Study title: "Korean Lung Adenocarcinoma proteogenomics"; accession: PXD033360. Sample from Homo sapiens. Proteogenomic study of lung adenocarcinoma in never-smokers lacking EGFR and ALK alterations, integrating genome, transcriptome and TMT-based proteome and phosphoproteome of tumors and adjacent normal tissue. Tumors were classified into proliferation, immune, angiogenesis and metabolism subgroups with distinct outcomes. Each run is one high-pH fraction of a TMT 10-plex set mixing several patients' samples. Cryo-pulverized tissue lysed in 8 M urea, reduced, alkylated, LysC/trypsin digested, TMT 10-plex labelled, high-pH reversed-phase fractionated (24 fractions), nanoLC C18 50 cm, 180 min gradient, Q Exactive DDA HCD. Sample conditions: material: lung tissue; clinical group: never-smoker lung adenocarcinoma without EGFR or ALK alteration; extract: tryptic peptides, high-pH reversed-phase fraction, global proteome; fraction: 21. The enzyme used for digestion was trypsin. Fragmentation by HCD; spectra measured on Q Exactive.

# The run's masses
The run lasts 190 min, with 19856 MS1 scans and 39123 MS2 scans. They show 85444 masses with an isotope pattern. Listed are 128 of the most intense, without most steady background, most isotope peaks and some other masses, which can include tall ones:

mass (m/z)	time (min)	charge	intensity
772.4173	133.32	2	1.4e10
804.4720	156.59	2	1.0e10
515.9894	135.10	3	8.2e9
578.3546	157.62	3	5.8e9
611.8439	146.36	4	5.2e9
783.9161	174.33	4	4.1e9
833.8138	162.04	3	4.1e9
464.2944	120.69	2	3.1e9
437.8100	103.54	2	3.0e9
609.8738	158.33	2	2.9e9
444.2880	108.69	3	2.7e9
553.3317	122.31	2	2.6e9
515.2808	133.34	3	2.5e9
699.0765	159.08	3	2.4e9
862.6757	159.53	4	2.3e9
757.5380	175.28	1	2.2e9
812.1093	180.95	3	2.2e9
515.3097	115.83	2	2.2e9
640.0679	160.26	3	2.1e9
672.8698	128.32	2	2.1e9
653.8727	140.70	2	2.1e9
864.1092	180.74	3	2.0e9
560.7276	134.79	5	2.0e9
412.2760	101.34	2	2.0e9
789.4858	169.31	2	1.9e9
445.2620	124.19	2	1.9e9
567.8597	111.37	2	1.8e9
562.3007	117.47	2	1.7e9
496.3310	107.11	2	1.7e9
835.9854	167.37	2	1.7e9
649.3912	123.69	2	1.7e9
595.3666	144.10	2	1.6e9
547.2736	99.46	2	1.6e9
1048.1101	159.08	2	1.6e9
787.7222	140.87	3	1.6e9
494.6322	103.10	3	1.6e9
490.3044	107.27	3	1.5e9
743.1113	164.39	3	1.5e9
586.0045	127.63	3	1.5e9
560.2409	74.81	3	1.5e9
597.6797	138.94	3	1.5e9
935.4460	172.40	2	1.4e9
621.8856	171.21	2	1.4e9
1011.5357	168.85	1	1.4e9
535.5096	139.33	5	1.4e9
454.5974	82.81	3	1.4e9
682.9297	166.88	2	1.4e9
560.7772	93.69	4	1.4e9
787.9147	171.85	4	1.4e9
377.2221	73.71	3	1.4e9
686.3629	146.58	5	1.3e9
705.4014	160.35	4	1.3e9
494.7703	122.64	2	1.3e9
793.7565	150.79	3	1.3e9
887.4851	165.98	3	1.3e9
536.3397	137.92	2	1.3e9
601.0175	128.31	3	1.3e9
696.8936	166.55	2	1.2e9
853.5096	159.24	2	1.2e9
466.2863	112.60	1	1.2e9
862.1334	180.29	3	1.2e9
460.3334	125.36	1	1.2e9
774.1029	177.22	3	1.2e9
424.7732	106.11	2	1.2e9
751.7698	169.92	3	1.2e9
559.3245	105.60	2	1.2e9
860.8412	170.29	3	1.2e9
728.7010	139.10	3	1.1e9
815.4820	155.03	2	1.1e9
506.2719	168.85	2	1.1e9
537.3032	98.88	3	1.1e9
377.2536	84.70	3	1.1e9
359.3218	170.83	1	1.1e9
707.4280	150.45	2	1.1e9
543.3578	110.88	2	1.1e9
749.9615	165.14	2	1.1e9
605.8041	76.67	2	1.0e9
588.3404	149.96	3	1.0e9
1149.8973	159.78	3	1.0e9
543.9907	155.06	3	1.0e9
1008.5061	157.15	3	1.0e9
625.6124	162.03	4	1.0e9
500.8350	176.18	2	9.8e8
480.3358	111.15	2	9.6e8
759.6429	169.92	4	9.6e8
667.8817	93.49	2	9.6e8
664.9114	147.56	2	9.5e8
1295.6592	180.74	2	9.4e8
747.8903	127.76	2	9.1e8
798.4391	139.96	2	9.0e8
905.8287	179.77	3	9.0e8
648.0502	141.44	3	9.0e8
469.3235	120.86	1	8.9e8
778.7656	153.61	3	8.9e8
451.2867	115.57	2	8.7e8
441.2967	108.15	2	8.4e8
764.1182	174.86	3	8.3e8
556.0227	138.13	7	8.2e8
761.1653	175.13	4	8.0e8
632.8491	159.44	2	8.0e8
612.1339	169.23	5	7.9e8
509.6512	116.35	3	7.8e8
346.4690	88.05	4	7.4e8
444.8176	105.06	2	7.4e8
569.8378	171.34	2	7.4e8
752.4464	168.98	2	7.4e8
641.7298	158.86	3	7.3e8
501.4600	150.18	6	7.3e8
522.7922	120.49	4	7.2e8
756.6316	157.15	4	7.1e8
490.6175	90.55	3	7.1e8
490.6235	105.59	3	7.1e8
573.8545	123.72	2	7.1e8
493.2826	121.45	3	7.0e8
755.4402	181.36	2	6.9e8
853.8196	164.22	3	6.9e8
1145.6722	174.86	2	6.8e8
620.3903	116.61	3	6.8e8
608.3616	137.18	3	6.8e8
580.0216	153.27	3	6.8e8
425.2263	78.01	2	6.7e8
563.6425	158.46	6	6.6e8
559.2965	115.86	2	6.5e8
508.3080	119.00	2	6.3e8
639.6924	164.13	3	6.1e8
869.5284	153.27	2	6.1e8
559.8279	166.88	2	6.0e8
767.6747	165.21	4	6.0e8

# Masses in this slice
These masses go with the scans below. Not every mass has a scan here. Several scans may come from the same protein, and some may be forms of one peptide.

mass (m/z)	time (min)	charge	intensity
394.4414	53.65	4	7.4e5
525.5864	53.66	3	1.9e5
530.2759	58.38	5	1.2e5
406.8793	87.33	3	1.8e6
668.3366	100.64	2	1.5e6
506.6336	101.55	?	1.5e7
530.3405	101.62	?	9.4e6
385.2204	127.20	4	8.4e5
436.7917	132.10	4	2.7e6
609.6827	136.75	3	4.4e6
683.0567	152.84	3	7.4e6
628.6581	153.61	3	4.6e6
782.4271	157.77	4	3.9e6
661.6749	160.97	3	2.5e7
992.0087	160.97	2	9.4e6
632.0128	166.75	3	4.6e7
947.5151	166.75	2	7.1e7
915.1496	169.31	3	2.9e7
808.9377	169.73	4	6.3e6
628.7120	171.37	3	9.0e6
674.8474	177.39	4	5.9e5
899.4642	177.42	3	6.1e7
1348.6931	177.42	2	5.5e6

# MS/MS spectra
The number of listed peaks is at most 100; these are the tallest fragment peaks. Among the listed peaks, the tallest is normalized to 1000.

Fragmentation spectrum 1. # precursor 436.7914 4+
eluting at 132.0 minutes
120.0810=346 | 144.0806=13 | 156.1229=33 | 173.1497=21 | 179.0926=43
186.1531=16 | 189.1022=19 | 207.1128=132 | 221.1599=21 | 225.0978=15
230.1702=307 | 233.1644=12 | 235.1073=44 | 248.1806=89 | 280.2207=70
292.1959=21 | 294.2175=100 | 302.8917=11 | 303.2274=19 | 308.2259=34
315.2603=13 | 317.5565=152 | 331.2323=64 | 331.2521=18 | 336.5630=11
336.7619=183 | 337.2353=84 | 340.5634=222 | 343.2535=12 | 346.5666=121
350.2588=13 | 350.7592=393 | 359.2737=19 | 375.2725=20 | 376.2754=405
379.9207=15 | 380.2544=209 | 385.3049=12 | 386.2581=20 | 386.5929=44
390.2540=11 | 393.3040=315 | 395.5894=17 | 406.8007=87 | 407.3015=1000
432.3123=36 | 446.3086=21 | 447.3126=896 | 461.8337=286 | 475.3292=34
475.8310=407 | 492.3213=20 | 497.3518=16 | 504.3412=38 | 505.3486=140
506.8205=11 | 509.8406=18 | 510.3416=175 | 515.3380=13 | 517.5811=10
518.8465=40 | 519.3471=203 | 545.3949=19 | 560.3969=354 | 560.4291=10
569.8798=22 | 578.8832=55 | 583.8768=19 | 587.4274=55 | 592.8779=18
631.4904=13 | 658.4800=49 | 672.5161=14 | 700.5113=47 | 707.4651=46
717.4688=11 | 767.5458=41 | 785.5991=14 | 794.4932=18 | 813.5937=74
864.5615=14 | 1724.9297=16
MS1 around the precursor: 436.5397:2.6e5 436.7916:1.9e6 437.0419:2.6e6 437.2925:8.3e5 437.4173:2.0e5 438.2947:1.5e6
Candidates, best first:
1) [+229.1629]-K[+229.1629]LLHSFLAK[+229.1629] (99%)
Annotation: 407.3015 is b3^2; 447.3126 is y2; 475.8310 is b4^2; 376.2754 is y1; 350.7592 is b2^2; 560.3969 is y3; 120.0810 is imm F; 230.1702 is tag ion; 519.3471 is b5^2; 510.3416 is b5-H2O^2; 317.5565 is b4^3; 207.1128 is internal SF-CO; 346.5666 is b5^3; 294.2175 is b1^2; 813.5937 is b3; 587.4274 is b1; 700.5113 is b2; 707.4651 is y4; 235.1073 is internal SF; 583.8768 is b6-H2O^2; 794.4932 is y5; 592.8779 is b6^2; 395.5894 is b6^3; 225.0978 is internal HS; 672.5161 is a2; 785.5991 is a3

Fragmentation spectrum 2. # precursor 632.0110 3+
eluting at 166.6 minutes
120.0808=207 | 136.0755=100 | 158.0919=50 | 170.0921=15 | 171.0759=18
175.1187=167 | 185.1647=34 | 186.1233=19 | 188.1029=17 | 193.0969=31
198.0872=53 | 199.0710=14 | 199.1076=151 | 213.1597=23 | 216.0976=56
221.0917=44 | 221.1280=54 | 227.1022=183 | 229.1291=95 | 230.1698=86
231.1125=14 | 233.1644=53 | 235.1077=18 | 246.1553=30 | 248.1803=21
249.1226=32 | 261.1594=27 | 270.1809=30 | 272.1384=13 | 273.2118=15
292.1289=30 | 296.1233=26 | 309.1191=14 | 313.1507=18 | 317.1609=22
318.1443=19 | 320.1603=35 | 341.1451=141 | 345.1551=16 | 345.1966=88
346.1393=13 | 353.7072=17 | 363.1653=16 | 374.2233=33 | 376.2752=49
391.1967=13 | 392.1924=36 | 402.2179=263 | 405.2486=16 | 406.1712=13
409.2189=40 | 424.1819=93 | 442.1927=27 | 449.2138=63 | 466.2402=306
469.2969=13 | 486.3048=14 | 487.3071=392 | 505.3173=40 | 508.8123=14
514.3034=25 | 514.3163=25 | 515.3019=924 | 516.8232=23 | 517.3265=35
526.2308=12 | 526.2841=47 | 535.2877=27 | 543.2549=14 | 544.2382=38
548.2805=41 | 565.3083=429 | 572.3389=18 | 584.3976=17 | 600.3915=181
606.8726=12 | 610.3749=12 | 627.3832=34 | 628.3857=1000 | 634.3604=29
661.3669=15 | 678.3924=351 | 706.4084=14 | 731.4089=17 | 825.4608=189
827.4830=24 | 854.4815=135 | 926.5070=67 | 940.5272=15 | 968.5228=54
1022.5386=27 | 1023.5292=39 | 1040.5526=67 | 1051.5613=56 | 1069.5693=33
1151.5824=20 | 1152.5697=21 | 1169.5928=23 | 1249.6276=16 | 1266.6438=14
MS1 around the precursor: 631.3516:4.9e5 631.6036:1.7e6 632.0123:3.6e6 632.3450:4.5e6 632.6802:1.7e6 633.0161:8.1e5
Candidates, best first:
1) [+229.1629]-DGLLPENTFIVGYAR (99%)
Annotation: 628.3857 is b4; 515.3019 is b3; 565.3083 is y5; 487.3071 is a3; 678.3924 is y6; 466.2402 is y4; 402.2179 is b2; 120.0808 is imm F; 825.4608 is y7; 227.1022 is internal PE; 600.3915 is a4; 175.1187 is y1; 199.1076 is internal PE-CO; 341.1451 is internal PEN; 854.4815 is b6; 136.0755 is imm Y; 229.1291 is y2-NH3; 345.1966 is b1; 230.1698 is tag ion; 1040.5526 is y9; 926.5070 is y8; 449.2138 is y4-NH3; 216.0976 is internal NT; 1051.5613 is b8-H2O; 968.5228 is b7; 221.1280 is internal TF-CO; 198.0872 is internal NT-H2O; 233.1644 is internal FI-CO; 158.0919 is y1-NH3; 221.0917 is internal GY; 548.2805 is y5-NH3; 409.2189 is y3; 1023.5292 is y9-NH3; 392.1924 is y3-NH3; 320.1603 is internal VGY; 185.1647 is internal IV-CO; 1069.5693 is b8; 374.2233 is a2; 249.1226 is internal TF; 193.0969 is internal GY-CO; 270.1809 is internal IVG; 246.1553 is y2; 292.1289 is internal GYA; 261.1594 is internal FI; 442.1927 is internal PENT; 1022.5386 is y9-H2O; 1169.5928 is y10; 213.1597 is internal IV; 1152.5697 is y10-NH3; 1151.5824 is y10-H2O; 235.1077 is internal YA; 188.1029 is internal NT-CO; 1249.6276 is y11-NH3; 345.1551 is internal NTF-H2O; 363.1653 is internal NTF; 940.5272 is a7; 661.3669 is y6-NH3; 231.1125 is internal TF-H2O; 1266.6438 is y11; 391.1967 is internal VGYA; 610.3749 is b4-H2O

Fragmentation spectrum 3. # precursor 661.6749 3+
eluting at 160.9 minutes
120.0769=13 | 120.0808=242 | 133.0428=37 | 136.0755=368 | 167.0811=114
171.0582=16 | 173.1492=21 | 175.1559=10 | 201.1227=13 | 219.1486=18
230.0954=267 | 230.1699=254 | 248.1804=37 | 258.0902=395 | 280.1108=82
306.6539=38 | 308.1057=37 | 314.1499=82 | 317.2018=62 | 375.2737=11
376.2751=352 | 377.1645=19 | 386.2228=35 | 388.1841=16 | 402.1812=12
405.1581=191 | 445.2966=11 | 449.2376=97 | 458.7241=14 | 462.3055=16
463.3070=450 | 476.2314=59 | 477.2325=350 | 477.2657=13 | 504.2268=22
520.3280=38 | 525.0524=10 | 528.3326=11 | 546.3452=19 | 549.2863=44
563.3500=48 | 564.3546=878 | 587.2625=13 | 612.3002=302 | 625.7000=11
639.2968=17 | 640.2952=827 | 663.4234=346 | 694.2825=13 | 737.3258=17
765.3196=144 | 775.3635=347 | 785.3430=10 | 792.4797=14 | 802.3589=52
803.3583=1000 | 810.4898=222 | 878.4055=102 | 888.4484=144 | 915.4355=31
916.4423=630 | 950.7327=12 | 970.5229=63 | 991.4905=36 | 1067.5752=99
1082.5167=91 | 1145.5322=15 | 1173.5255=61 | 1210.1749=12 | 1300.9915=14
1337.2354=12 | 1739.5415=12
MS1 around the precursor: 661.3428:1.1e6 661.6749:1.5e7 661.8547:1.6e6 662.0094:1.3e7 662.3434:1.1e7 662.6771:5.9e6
Candidates, best first:
1) [+229.1629]-SC[+57.0215]YYLPC[+57.0215]FVTSK[+229.1629] (99%)
Annotation: 803.3583 is b4; 564.3546 is y3; 640.2952 is b3; 916.4423 is b5; 463.3070 is y2; 258.0902 is internal PC[+57.0215]; 136.0755 is imm Y; 376.2751 is y1; 477.2325 is b2; 775.3635 is a4; 663.4234 is y4; 612.3002 is a3; 230.0954 is internal PC[+57.0215]-CO; 230.1699 is tag ion; 120.0808 is imm F; 810.4898 is y5; 405.1581 is internal PC[+57.0215]F; 888.4484 is a5; 1067.5752 is y7; 449.2376 is a2; 280.1108 is internal C[+57.0215]F-CO; 970.5229 is y6; 317.2018 is b1; 1173.5255 is b7; 308.1057 is internal C[+57.0215]F; 133.0428 is imm C(cam); 504.2268 is internal PC[+57.0215]FV; 546.3452 is y3-H2O; 1145.5322 is a7; 792.4797 is y5-H2O; 201.1227 is internal VT; 445.2966 is y2-H2O; 785.3430 is b4-H2O

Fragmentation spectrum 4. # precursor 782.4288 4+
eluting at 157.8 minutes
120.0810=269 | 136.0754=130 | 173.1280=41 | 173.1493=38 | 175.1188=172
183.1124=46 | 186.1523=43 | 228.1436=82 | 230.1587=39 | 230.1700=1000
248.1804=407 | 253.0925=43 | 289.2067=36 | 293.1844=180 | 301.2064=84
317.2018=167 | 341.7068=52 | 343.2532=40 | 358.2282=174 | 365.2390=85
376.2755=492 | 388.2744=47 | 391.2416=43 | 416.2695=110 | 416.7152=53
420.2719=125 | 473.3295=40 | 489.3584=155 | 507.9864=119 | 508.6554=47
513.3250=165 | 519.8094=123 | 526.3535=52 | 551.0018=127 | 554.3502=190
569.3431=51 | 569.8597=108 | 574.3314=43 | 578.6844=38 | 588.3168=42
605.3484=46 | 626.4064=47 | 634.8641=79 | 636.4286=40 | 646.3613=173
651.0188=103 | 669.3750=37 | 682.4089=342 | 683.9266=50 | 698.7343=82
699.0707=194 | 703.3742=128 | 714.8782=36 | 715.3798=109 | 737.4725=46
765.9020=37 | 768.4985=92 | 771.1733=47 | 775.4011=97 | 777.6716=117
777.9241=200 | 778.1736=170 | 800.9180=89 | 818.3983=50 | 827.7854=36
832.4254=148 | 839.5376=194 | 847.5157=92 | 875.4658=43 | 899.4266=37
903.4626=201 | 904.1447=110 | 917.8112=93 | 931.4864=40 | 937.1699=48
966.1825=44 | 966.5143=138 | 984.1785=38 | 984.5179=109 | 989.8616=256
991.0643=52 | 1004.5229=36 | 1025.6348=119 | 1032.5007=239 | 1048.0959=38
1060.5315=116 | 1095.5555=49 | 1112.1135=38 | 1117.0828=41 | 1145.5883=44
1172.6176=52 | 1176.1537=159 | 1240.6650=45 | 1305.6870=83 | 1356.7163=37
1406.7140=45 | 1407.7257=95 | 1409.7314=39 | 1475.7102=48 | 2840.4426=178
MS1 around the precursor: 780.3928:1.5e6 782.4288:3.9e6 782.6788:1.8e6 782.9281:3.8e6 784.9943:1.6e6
Candidates, best first:
1) [+229.1629]-AGPVQVLIVK[+229.1629]DDHSFELDETALNR isolated at M+2 (99%)
Annotation: 230.1700 is tag ion; 682.4089 is b5; 120.0810 is imm F; 777.9241 is p-NH3^4 isotope; 554.3502 is b4; 358.2282 is b2; 175.1188 is y1; 778.1736 is p-NH3^4 2nd isotope; 703.3742 is y6; 777.6716 is p-NH3^4; 1060.5315 is y9; 847.5157 is b12^2; 301.2064 is b1; 526.3535 is a4; 1172.6176 is y18^2; 818.3983 is y7; 574.3314 is y5; 931.4864 is y8

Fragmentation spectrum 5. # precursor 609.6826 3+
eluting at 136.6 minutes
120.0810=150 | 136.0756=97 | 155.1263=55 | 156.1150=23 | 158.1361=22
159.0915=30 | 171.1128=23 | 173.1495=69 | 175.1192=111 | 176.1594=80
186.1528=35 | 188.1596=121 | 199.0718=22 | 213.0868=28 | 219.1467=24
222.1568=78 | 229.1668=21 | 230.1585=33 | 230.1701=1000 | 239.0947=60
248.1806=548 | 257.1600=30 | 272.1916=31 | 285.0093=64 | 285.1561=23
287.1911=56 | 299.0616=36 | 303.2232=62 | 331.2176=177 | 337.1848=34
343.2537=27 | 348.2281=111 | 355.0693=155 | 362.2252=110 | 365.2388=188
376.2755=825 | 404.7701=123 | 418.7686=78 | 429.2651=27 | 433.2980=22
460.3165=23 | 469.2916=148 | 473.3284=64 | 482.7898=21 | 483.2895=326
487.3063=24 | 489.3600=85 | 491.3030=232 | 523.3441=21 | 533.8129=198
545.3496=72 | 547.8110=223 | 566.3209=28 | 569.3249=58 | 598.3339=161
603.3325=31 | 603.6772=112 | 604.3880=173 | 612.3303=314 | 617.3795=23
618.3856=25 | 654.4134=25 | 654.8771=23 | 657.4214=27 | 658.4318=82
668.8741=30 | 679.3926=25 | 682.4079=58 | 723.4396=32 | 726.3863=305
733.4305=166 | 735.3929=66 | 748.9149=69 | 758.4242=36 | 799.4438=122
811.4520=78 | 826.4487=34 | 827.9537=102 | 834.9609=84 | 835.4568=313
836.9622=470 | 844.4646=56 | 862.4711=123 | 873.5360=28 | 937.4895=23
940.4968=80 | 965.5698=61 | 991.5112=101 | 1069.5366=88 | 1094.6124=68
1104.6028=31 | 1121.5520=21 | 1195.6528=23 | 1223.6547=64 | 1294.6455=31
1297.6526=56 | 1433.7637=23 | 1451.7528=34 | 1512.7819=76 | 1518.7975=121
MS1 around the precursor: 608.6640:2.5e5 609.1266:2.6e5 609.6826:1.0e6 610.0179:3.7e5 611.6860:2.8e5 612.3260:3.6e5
Candidates, best first:
1) [+229.1629]-K[+229.1629]SYQEELDK[+229.1629] (35%)
2) something else (65%)
Annotation: 230.1701 is tag ion; 376.2755 is y1; 483.2895 is b4^2; 612.3303 is b6^2; 726.3863 is b8^2; 491.3030 is y2; 547.8110 is b5^2; 604.3880 is y3; 733.4305 is y4; 862.4711 is y5; 603.6772 is p-H2O^3; 136.0756 is imm Y; 1094.6124 is b5; 1223.6547 is b6; 965.5698 is b4; 844.4646 is y5-H2O; 1451.7528 is b8; 603.3325 is b6-H2O^2; 668.8741 is b7^2; 657.4214 is b2-NH3; 1433.7637 is b8-H2O

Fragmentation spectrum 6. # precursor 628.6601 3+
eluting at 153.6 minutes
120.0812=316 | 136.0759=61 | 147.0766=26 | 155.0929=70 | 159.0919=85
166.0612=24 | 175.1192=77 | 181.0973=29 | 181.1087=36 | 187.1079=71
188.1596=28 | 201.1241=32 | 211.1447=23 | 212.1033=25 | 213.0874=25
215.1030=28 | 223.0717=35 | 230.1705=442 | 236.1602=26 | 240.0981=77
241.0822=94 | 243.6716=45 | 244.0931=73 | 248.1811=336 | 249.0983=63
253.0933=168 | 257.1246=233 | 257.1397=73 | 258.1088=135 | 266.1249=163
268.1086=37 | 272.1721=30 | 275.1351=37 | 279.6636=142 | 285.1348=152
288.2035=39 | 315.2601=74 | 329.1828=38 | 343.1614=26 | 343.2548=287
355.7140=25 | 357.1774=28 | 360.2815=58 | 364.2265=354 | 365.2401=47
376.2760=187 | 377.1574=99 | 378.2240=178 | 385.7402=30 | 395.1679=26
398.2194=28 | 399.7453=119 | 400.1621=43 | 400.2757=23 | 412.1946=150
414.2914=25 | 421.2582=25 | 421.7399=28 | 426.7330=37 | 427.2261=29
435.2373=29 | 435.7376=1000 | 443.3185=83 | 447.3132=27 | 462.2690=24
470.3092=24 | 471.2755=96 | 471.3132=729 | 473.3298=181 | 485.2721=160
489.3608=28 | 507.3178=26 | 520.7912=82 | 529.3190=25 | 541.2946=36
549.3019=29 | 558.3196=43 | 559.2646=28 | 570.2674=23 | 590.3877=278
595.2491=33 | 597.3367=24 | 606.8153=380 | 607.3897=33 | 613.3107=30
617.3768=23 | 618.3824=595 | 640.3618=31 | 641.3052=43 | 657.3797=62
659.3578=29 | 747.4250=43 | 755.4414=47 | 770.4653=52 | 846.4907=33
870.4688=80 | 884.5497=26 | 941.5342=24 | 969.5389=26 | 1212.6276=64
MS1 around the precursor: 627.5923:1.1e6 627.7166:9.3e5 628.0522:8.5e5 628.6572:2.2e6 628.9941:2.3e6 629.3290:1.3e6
Candidates, best first:
1) [+229.1629]-LQFHDVAGDIFHQQ (99%)
Annotation: 435.7376 is b5^2; 471.3132 is b2; 618.3824 is b3; 230.1705 is tag ion; 606.8153 is b9^2; 120.0812 is imm F; 343.2548 is b1; 590.3877 is a3; 257.1246 is y2-H2O; 378.2240 is b4^2; 253.0933 is internal HD; 266.1249 is internal HQ; 485.2721 is b6^2; 285.1348 is internal FH; 412.1946 is y3; 258.1088 is y2-NH3; 443.3185 is a2; 520.7912 is b7^2; 870.4688 is b5; 315.2601 is a1; 244.0931 is internal AGD; 257.1397 is internal FH-CO; 187.1079 is internal DV-CO; 1212.6276 is b9; 755.4414 is b4; 400.1621 is internal FHD; 426.7330 is b5-H2O^2; 275.1351 is y2; 427.2261 is b5-NH3^2; 549.3019 is b8^2; 559.2646 is y4; 215.1030 is internal DV; 398.2194 is internal IFH; 357.1774 is internal AGDI; 969.5389 is b6; 147.0766 is y1; 395.1679 is y3-NH3; 343.1614 is internal DVAG

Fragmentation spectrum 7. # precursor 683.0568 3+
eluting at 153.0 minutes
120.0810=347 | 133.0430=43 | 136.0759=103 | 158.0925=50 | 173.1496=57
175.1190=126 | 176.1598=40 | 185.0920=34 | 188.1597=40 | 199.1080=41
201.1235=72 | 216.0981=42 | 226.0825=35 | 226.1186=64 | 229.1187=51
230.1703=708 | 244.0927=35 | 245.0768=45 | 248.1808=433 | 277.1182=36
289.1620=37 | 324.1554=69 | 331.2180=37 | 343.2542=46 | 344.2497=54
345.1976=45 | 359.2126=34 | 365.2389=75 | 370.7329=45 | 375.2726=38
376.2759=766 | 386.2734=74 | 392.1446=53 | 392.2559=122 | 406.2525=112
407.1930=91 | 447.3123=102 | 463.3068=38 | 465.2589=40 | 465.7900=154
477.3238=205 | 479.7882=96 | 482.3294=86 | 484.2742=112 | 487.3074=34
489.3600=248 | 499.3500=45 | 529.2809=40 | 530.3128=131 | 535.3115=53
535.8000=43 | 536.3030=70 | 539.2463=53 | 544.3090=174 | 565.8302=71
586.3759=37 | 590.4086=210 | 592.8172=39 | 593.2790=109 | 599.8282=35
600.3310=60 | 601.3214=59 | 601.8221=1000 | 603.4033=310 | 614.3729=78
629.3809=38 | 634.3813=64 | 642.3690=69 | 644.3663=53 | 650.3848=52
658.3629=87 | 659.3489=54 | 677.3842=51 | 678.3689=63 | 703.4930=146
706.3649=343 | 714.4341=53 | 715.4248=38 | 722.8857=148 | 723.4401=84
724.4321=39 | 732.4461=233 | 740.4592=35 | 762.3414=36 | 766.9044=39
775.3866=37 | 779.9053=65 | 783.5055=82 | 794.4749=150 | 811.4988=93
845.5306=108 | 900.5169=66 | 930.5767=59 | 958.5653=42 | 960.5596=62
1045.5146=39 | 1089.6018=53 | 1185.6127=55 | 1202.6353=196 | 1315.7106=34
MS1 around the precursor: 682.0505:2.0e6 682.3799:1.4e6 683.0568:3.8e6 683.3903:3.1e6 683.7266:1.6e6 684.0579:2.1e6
Candidates, best first:
1) [+229.1629]-RIPSGAFEDLENLK[+229.1629] (99%)
Annotation: 601.8221 is b9^2; 376.2759 is y1; 230.1703 is tag ion; 120.0810 is imm F; 603.4033 is y3; 489.3600 is y2; 732.4461 is y4; 1202.6353 is b9; 544.3090 is b8^2; 794.4749 is b6-NH3; 722.8857 is b11^2; 406.2525 is b6^2; 845.5306 is y5; 479.7882 is b7^2; 811.4988 is b6; 658.3629 is b10^2; 482.3294 is b2-NH3; 723.4401 is b5-NH3; 783.5055 is a6; 386.2734 is b1; 201.1235 is internal DL-CO; 536.3030 is y7-H2O^2; 779.9053 is b12^2; 960.5596 is y6; 930.5767 is a7; 1185.6127 is b9-NH3; 392.1446 is internal FED; 1089.6018 is y7; 714.4341 is y4-H2O; 677.3842 is p-NH3^3; 229.1187 is internal DL; 245.0768 is internal ED; 499.3500 is b2; 370.7329 is b5^2; 535.8000 is b8-NH3^2; 216.0981 is internal SGA; 958.5653 is b7; 592.8172 is b9-H2O^2; 715.4248 is y4-NH3; 586.3759 is y3-NH3; 277.1182 is internal FE; 226.0825 is internal EN-H2O; 244.0927 is internal EN; 740.4592 is b5; 1315.7106 is b10; 185.0920 is internal PS

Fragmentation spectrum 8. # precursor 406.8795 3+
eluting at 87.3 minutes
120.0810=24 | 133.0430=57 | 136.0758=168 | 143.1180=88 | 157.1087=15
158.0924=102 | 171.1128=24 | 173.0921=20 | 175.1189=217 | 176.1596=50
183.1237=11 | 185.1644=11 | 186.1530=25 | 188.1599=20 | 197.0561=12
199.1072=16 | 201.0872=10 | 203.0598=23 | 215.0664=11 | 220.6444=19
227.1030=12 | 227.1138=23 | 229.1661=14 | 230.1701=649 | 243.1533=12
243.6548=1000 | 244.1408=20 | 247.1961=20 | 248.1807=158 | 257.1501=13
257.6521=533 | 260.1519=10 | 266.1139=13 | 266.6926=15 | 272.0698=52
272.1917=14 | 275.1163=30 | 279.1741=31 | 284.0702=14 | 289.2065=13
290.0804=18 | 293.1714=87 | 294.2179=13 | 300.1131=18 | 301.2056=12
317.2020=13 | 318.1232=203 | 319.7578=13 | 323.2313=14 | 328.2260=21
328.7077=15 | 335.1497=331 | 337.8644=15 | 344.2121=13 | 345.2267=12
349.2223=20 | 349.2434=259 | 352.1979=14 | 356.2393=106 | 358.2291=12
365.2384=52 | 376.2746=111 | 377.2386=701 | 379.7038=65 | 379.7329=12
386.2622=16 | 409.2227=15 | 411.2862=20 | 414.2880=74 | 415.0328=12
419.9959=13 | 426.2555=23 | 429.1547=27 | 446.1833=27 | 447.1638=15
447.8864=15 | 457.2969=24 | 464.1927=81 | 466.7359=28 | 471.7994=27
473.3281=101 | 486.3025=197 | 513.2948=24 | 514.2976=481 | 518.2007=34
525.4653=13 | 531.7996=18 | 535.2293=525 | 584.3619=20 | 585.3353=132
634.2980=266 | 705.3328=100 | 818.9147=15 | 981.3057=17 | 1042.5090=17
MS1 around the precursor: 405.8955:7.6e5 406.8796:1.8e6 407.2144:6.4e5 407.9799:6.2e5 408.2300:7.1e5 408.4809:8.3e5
Candidates, best first:
1) [+229.1629]-FHAVAEC[+57.0215]R (99%)
Annotation: 377.2386 is b1; 230.1701 is tag ion; 257.6521 is b2^2; 535.2293 is y4; 514.2976 is b2; 335.1497 is y2; 634.2980 is y5; 349.2434 is a1; 175.1189 is y1; 318.1232 is y2-NH3; 486.3025 is a2; 585.3353 is b3; 158.0924 is y1-NH3; 705.3328 is y6; 143.1180 is internal AV-CO; 293.1714 is b3^2; 464.1927 is y3; 133.0430 is imm C(cam); 272.0698 is internal EC[+57.0215]-H2O; 518.2007 is y4-NH3; 446.1833 is y3-H2O; 120.0810 is imm F; 171.1128 is internal AV; 173.0921 is internal AE-CO; 290.0804 is internal EC[+57.0215]; 447.1638 is y3-NH3; 157.1087 is y1-H2O; 201.0872 is internal AE

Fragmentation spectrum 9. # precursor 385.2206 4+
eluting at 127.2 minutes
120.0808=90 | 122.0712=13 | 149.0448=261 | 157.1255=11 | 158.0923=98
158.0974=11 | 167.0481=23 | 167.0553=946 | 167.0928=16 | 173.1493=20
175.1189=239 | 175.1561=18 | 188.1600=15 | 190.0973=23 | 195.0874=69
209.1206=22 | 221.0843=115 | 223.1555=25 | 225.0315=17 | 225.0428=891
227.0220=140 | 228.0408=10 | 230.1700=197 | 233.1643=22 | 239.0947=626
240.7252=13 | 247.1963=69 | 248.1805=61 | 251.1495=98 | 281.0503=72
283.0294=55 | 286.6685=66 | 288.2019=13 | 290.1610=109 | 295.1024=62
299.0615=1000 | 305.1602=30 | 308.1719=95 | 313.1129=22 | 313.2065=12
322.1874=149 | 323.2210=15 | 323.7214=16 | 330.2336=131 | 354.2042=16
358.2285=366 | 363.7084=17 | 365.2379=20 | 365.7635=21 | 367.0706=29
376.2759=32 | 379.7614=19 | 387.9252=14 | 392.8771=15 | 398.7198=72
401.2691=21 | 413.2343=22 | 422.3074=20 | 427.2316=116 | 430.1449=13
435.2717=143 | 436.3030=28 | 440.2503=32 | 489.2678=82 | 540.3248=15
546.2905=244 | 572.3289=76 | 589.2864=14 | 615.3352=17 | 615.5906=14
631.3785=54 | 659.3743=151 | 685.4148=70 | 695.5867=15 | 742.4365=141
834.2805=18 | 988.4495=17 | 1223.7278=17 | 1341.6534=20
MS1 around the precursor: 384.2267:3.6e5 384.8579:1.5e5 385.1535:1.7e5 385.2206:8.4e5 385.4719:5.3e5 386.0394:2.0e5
Candidates, best first:
1) [+229.1629]-QMGLHGLHLFR (99%)
Annotation: 358.2285 is b1; 546.2905 is b3; 175.1189 is y1; 230.1700 is tag ion; 659.3743 is b4; 322.1874 is y2; 435.2717 is y3; 742.4365 is y6; 330.2336 is a1; 427.2316 is b6^2; 158.0923 is y1-NH3; 308.1719 is internal GLH; 120.0808 is imm F; 489.2678 is b2; 572.3289 is y4; 398.7198 is b5^2; 685.4148 is y5; 286.6685 is y4^2; 631.3785 is a4; 440.2503 is y7^2; 305.1602 is y2-NH3

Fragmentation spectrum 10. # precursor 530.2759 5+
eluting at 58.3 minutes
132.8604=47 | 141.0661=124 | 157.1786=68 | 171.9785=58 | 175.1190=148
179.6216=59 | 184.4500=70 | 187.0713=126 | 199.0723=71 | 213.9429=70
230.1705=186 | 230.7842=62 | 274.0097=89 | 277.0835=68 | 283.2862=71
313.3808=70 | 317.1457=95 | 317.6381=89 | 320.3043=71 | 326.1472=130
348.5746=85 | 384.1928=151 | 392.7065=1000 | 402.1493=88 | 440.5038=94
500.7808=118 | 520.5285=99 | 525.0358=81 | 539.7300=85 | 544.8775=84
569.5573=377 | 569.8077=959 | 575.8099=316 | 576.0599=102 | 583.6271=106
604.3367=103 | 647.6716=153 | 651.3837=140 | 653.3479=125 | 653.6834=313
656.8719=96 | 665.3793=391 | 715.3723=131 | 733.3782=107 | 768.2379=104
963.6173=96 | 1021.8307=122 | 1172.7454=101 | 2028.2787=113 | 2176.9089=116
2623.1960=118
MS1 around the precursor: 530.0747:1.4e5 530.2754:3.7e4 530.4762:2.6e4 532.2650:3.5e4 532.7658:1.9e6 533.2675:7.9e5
Candidates, best first: unidentified

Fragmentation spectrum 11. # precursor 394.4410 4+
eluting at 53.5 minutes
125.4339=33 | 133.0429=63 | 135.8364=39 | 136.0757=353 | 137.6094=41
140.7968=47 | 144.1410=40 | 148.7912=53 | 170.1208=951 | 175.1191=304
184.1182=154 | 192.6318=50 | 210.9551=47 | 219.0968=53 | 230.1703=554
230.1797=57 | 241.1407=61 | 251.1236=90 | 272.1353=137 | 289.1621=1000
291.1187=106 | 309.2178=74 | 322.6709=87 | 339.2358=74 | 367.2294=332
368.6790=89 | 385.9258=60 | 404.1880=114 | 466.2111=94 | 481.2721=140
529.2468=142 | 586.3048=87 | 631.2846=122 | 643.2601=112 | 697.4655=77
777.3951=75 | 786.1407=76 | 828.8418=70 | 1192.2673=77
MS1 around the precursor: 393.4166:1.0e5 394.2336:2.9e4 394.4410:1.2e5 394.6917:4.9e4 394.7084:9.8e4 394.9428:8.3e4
Candidates, best first:
1) [+229.1629]-HNYC[+57.0215]RNPDNR (99%)
Annotation: 289.1621 is y2; 230.1703 is tag ion; 136.0757 is imm Y; 367.2294 is b1; 175.1191 is y1; 184.1182 is b1^2; 529.2468 is b6-NH3^2; 481.2721 is b2; 272.1353 is y2-NH3; 404.1880 is y3; 466.2111 is y7^2; 251.1236 is y4^2; 322.6709 is b3^2; 339.2358 is a1; 133.0429 is imm C(cam); 241.1407 is b2^2

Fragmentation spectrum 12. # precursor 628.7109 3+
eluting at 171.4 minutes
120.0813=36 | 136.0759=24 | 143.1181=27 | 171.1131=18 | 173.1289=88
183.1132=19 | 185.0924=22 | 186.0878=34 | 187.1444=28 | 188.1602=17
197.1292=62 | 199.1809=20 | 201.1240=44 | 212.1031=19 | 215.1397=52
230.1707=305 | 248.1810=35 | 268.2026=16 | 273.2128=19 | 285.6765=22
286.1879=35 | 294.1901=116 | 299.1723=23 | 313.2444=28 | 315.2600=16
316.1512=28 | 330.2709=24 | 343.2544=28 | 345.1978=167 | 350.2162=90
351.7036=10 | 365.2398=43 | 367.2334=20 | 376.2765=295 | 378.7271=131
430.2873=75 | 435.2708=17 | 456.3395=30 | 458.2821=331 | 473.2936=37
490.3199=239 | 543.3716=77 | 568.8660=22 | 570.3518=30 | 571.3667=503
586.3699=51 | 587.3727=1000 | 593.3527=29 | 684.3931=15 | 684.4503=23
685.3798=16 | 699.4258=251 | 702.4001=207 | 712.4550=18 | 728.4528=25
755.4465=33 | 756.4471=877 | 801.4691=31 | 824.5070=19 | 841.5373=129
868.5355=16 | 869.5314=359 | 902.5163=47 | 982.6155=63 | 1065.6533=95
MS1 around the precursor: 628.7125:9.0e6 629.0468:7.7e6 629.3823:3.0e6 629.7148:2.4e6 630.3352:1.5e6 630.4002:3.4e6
Candidates, best first:
1) [+229.1629]-DLIQGLLTVDPNK[+229.1629] (99%)
Annotation: 587.3727 is y3; 756.4471 is b5; 571.3667 is b3; 869.5314 is b6; 458.2821 is b2; 230.1707 is tag ion; 376.2765 is y1; 699.4258 is b4; 490.3199 is y2; 702.4001 is y4; 345.1978 is b1; 841.5373 is a6; 294.1901 is y3^2; 1065.6533 is b8-H2O; 173.1289 is internal TV-CO; 543.3716 is a3; 430.2873 is a2; 982.6155 is b7; 197.1292 is internal LT-H2O; 215.1397 is internal LT; 902.5163 is y6; 201.1240 is internal TV; 473.2936 is y2-NH3; 186.0878 is internal QG; 801.4691 is y5; 570.3518 is y3-NH3; 593.3527 is y9^2; 187.1444 is internal LT-CO; 316.1512 is internal TVD; 143.1181 is internal GL-CO; 728.4528 is a5; 299.1723 is internal IQG; 285.6765 is y3-NH3^2; 183.1132 is internal TV-H2O; 212.1031 is internal PN; 171.1131 is internal GL; 685.3798 is y4-NH3; 684.3931 is y4-H2O; 351.7036 is y4^2

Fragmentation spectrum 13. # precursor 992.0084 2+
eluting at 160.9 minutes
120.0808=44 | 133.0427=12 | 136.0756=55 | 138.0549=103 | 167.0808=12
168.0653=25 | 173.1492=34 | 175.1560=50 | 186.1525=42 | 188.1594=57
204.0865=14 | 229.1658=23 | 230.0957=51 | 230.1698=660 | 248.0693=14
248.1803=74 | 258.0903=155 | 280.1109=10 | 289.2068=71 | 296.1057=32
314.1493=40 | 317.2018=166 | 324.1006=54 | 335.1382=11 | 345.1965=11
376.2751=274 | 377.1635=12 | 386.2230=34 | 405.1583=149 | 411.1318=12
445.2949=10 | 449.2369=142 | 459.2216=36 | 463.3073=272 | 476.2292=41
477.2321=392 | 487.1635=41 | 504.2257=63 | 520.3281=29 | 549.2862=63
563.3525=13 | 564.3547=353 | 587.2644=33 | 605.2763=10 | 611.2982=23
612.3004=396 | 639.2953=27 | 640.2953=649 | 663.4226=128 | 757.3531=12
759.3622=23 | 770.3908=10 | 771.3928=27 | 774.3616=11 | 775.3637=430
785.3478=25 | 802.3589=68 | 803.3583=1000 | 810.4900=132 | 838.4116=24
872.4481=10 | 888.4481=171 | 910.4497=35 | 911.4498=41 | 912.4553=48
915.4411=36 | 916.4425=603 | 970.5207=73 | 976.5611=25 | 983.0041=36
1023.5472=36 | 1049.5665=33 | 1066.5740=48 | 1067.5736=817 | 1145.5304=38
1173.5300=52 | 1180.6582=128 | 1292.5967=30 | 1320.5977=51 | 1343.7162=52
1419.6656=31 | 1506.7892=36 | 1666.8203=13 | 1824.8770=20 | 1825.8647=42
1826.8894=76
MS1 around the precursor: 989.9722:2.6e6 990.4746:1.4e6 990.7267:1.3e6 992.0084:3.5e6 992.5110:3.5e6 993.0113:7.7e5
The same neutral mass as scan 3, at another charge and at about the same time. Shared peaks include scan 3's b7, y1, y2, y3, y4, y5, y6 and y7.
Candidates, best first:
1) [+229.1629]-SC[+57.0215]YYLPC[+57.0215]FVTSK[+229.1629] (99%)
Annotation: 803.3583 is b4; 1067.5736 is y7; 230.1698 is tag ion; 640.2953 is b3; 916.4425 is b5; 775.3637 is a4; 612.3004 is a3; 477.2321 is b2; 564.3547 is y3; 376.2751 is y1; 463.3073 is y2; 888.4481 is a5; 317.2018 is b1; 258.0903 is internal PC[+57.0215]; 405.1583 is internal PC[+57.0215]F; 449.2369 is a2; 810.4900 is y5; 663.4226 is y4; 1180.6582 is y8; 970.5207 is y6; 289.2068 is a1; 504.2257 is internal PC[+57.0215]FV; 136.0756 is imm Y; 324.1006 is internal C[+57.0215]Y; 1343.7162 is y9; 1173.5300 is b7; 230.0957 is internal PC[+57.0215]-CO; 1320.5977 is b8; 120.0808 is imm F; 487.1635 is internal C[+57.0215]YY; 1145.5304 is a7; 459.2216 is b2-H2O; 983.0041 is p-H2O^2; 1506.7892 is y10; 1049.5665 is y7-H2O; 296.1057 is internal C[+57.0215]Y-CO; 1419.6656 is b9; 1292.5967 is a8; 785.3478 is b4-H2O; 1666.8203 is y11; 133.0427 is imm C(cam); 445.2949 is y2-H2O; 605.2763 is internal PC[+57.0215]FVT

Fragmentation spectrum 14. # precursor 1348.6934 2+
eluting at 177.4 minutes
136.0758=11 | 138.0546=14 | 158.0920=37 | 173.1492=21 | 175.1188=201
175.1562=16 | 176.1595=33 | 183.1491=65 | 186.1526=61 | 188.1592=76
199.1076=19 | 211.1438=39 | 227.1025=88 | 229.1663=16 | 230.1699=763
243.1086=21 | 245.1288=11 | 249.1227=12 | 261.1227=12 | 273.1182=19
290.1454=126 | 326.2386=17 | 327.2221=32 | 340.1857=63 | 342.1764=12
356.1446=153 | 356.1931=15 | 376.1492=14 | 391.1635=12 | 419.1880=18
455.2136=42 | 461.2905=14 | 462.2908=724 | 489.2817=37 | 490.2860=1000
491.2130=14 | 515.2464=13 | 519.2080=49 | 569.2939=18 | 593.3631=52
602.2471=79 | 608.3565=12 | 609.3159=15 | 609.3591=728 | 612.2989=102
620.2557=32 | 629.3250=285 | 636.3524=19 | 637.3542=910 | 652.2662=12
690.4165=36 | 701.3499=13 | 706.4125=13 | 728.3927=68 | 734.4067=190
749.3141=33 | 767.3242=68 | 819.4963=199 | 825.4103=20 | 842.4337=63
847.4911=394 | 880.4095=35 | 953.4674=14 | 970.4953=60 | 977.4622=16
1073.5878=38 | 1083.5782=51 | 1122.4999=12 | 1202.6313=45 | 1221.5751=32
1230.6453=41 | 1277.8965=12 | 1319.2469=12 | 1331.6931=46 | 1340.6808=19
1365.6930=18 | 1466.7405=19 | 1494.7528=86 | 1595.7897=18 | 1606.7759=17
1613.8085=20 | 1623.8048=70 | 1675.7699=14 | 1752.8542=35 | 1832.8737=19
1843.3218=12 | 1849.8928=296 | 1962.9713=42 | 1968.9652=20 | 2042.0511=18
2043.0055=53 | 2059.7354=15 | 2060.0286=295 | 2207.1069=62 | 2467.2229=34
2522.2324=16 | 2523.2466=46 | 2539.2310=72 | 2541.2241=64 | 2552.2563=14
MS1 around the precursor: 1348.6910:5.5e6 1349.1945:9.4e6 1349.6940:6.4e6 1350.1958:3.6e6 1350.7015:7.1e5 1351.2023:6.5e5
Candidates, best first:
1) [+229.1629]-PYFPIPEEYTFIQNVPLEDR (99%)
Annotation: 490.2860 is b2; 637.3542 is b3; 230.1699 is tag ion; 609.3591 is a3; 462.2908 is a2; 847.4911 is b5; 1849.8928 is y15; 2060.0286 is y17; 629.3250 is y5; 175.1188 is y1; 819.4963 is a5; 734.4067 is b4; 356.1446 is internal PEE; 290.1454 is y2; 612.2989 is y5-NH3; 227.1025 is internal PE; 1494.7528 is y12; 1623.8048 is y13; 728.3927 is y6; 767.3242 is internal PEEYTF; 183.1491 is internal PI-CO; 842.4337 is y7; 340.1857 is internal IPE; 2207.1069 is y18; 970.4953 is y8; 2043.0055 is y17-NH3; 1083.5782 is y9; 519.2080 is internal PEEY; 1331.6931 is y11; 1202.6313 is b8; 1962.9713 is y16; 455.2136 is internal PLED; 1230.6453 is y10; 211.1438 is internal PI; 1073.5878 is b7; 158.0920 is y1-NH3; 1752.8542 is y14; 327.2221 is b1; 620.2557 is internal PEEYT; 243.1086 is internal QN; 1613.8085 is b11; 825.4103 is y7-NH3; 273.1182 is y2-NH3; 199.1076 is internal PE-CO; 1466.7405 is b10; 1832.8737 is y15-NH3; 1365.6930 is b9; 1595.7897 is b11-H2O; 419.1880 is y3; 1606.7759 is y13-NH3; 356.1931 is internal IQN; 953.4674 is y8-NH3; 706.4125 is a4; 515.2464 is y4-NH3; 249.1227 is internal TF; 342.1764 is internal QNV; 136.0758 is imm Y; 245.1288 is internal FP

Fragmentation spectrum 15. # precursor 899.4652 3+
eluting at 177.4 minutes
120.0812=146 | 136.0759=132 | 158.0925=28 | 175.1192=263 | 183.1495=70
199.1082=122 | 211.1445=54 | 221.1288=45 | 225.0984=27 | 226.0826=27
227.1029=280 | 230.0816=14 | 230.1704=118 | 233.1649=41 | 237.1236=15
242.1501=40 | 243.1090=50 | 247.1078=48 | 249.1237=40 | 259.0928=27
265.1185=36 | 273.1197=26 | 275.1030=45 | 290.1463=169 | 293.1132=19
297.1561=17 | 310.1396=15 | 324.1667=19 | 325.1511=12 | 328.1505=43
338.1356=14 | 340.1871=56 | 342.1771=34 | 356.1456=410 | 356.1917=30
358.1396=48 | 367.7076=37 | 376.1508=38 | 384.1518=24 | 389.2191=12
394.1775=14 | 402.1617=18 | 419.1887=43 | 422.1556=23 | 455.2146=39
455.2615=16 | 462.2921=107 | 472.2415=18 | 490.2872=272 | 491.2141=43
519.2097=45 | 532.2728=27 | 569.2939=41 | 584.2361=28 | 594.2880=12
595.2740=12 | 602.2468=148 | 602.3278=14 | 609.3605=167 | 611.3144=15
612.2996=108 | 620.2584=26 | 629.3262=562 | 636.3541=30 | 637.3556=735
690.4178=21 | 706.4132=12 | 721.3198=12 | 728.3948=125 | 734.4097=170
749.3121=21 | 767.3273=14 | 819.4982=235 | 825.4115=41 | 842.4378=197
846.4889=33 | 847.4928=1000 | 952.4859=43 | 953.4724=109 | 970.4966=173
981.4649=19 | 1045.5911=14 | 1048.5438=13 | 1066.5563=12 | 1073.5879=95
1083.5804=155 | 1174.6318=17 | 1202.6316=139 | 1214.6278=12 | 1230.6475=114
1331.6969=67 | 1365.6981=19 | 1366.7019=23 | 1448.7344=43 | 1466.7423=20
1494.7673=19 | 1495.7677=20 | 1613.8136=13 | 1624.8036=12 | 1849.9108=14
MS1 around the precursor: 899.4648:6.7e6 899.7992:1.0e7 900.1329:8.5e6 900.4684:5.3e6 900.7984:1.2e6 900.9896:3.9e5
The same neutral mass as scan 14, at another charge and at about the same time. The peaks in common include that scan's y6, y7, y8, y9, y10, y11, y12 and y15.
Candidates, best first:
1) [+229.1629]-PYFPIPEEYTFIQNVPLEDR (99%)
Annotation: 847.4928 is b5; 637.3556 is b3; 629.3262 is y5; 356.1456 is internal PEE; 227.1029 is internal PE; 490.2872 is b2; 175.1192 is y1; 819.4982 is a5; 842.4378 is y7; 970.4966 is y8; 734.4097 is b4; 290.1463 is y2; 609.3605 is a3; 1083.5804 is y9; 120.0812 is imm F; 1202.6316 is b8; 136.0759 is imm Y; 728.3948 is y6; 199.1082 is internal PE-CO; 230.1704 is tag ion; 1230.6475 is y10; 953.4724 is y8-NH3; 612.2996 is y5-NH3; 462.2921 is a2; 1073.5879 is b7; 183.1495 is internal PI-CO; 1331.6969 is y11; 340.1871 is internal IPE; 211.1445 is internal PI; 243.1090 is internal QN; 247.1078 is internal YT-H2O; 221.1288 is internal TF-CO; 275.1030 is internal EY-H2O; 519.2097 is internal PEEY; 952.4859 is y8-H2O; 1448.7344 is b10-H2O; 419.1887 is y3; 825.4115 is y7-NH3; 249.1237 is internal TF; 242.1501 is internal IQ; 455.2146 is internal PLED; 265.1185 is internal YT; 342.1771 is internal QNV; 356.1917 is y6-NH3^2; 158.0925 is y1-NH3; 532.2728 is y4; 259.0928 is internal EE; 273.1197 is y2-NH3; 620.2584 is internal PEEYT; 1366.7019 is b9 isotope; 422.1556 is internal EEY; 1495.7677 is y12 isotope; 1466.7423 is b10; 1494.7673 is y12; 1365.6981 is b9; 293.1132 is internal EY; 402.1617 is y3-NH3; 1174.6318 is a8; 455.2615 is internal IQNV; 611.3144 is y5-H2O; 237.1236 is internal YT-CO; 338.1356 is internal PEE-H2O; 1849.9108 is y15; 767.3273 is internal PEEYTF; 1045.5911 is a7; 1613.8136 is b11; 389.2191 is internal FIQ; 1066.5563 is y9-NH3; 706.4132 is a4

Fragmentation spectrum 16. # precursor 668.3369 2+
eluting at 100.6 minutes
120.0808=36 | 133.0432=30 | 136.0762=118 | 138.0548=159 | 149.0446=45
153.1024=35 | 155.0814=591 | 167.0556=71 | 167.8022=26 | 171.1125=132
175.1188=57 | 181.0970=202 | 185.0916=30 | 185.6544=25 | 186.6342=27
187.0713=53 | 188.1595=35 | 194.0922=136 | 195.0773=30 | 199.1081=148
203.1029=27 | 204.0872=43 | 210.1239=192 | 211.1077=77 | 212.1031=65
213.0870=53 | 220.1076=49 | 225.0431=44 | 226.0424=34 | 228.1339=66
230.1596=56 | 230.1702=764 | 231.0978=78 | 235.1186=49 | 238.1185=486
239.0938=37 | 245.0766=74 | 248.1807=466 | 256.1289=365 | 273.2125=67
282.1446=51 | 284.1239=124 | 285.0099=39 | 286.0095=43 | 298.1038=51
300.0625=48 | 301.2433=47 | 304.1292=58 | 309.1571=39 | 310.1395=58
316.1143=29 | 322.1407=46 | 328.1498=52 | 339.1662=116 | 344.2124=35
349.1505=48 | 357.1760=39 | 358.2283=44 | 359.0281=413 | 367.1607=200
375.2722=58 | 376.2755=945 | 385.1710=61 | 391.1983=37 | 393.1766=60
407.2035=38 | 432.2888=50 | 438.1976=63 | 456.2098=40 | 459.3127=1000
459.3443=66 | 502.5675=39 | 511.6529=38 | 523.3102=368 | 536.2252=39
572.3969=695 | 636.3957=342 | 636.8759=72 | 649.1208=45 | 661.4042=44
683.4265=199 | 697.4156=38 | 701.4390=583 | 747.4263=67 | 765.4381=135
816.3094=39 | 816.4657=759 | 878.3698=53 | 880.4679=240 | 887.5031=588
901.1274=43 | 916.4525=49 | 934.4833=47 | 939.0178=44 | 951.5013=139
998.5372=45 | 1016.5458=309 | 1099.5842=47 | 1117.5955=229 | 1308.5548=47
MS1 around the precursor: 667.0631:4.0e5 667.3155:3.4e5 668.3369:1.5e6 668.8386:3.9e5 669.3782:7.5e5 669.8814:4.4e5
Candidates, best first:
1) GPTEADELM[+15.9949]K[+229.1629] (99%)
Annotation: 459.3127 is y2-CH4SO; 376.2755 is y1; 230.1702 is tag ion; 816.4657 is y5-CH4SO; 572.3969 is y3-CH4SO; 155.0814 is b2; 887.5031 is y6-CH4SO; 701.4390 is y4-CH4SO; 238.1185 is b3-H2O; 523.3102 is y2; 256.1289 is b3; 636.3957 is y3; 1016.5458 is y7-CH4SO; 880.4679 is y5; 1117.5955 is y8-CH4SO; 367.1607 is b4-H2O; 951.5013 is y6; 765.4381 is y4; 747.4263 is y4-H2O; 228.1339 is a3; 438.1976 is b5-H2O; 385.1710 is b4; 310.1395 is internal PTE-H2O; 328.1498 is internal PTE; 298.1038 is internal EAD-H2O; 934.4833 is y6-NH3; 456.2098 is b5; 357.1760 is a4; 316.1143 is internal EAD

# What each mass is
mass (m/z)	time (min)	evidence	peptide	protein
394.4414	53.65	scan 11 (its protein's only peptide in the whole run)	[+229.1629]-HNYC[+57.0215]RNPDNR	PLAU (rests on one peptide)
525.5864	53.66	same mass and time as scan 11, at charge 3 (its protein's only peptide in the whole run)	[+229.1629]-HNYC[+57.0215]RNPDNR	PLAU (rests on one peptide)
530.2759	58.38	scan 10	no label	-
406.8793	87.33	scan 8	[+229.1629]-FHAVAEC[+57.0215]R	DNPEP
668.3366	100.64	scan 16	GPTEADELM[+15.9949]K[+229.1629]	G6PD
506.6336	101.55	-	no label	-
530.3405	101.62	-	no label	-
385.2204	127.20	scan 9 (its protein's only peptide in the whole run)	[+229.1629]-QMGLHGLHLFR	TASOR2 (rests on one peptide)
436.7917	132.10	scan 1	[+229.1629]-K[+229.1629]LLHSFLAK[+229.1629]	ACOT9
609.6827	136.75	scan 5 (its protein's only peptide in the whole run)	[+229.1629]-K[+229.1629]SYQEELDK[+229.1629] (only a guess)	FKBP15, if the peptide is right (rests on one peptide)
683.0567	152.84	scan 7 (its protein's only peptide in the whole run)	[+229.1629]-RIPSGAFEDLENLK[+229.1629]	PXDN (rests on one peptide)
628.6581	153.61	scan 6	[+229.1629]-LQFHDVAGDIFHQQ	G6PD
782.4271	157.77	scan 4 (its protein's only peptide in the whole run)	[+229.1629]-AGPVQVLIVK[+229.1629]DDHSFELDETALNR isolated at M+2	ATL1 (rests on one peptide)
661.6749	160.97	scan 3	[+229.1629]-SC[+57.0215]YYLPC[+57.0215]FVTSK[+229.1629]	TIMP3
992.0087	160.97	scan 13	[+229.1629]-SC[+57.0215]YYLPC[+57.0215]FVTSK[+229.1629]	TIMP3
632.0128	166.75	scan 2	[+229.1629]-DGLLPENTFIVGYAR	G6PD
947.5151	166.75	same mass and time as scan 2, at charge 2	[+229.1629]-DGLLPENTFIVGYAR	G6PD
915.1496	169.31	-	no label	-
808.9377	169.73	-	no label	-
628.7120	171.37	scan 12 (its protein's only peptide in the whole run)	[+229.1629]-DLIQGLLTVDPNK[+229.1629]	RPS6KA5 (rests on one peptide)
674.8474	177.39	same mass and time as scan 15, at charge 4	[+229.1629]-PYFPIPEEYTFIQNVPLEDR	HNRNPU
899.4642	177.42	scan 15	[+229.1629]-PYFPIPEEYTFIQNVPLEDR	HNRNPU
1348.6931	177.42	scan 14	[+229.1629]-PYFPIPEEYTFIQNVPLEDR	HNRNPU

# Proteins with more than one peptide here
- Scans 2, 6 and 16: 3 peptides of Glucose-6-phosphate 1-dehydrogenase (G6PD, P11413). These scans cover residues 58-72, 371-384 and 488-497 of its 515 residues.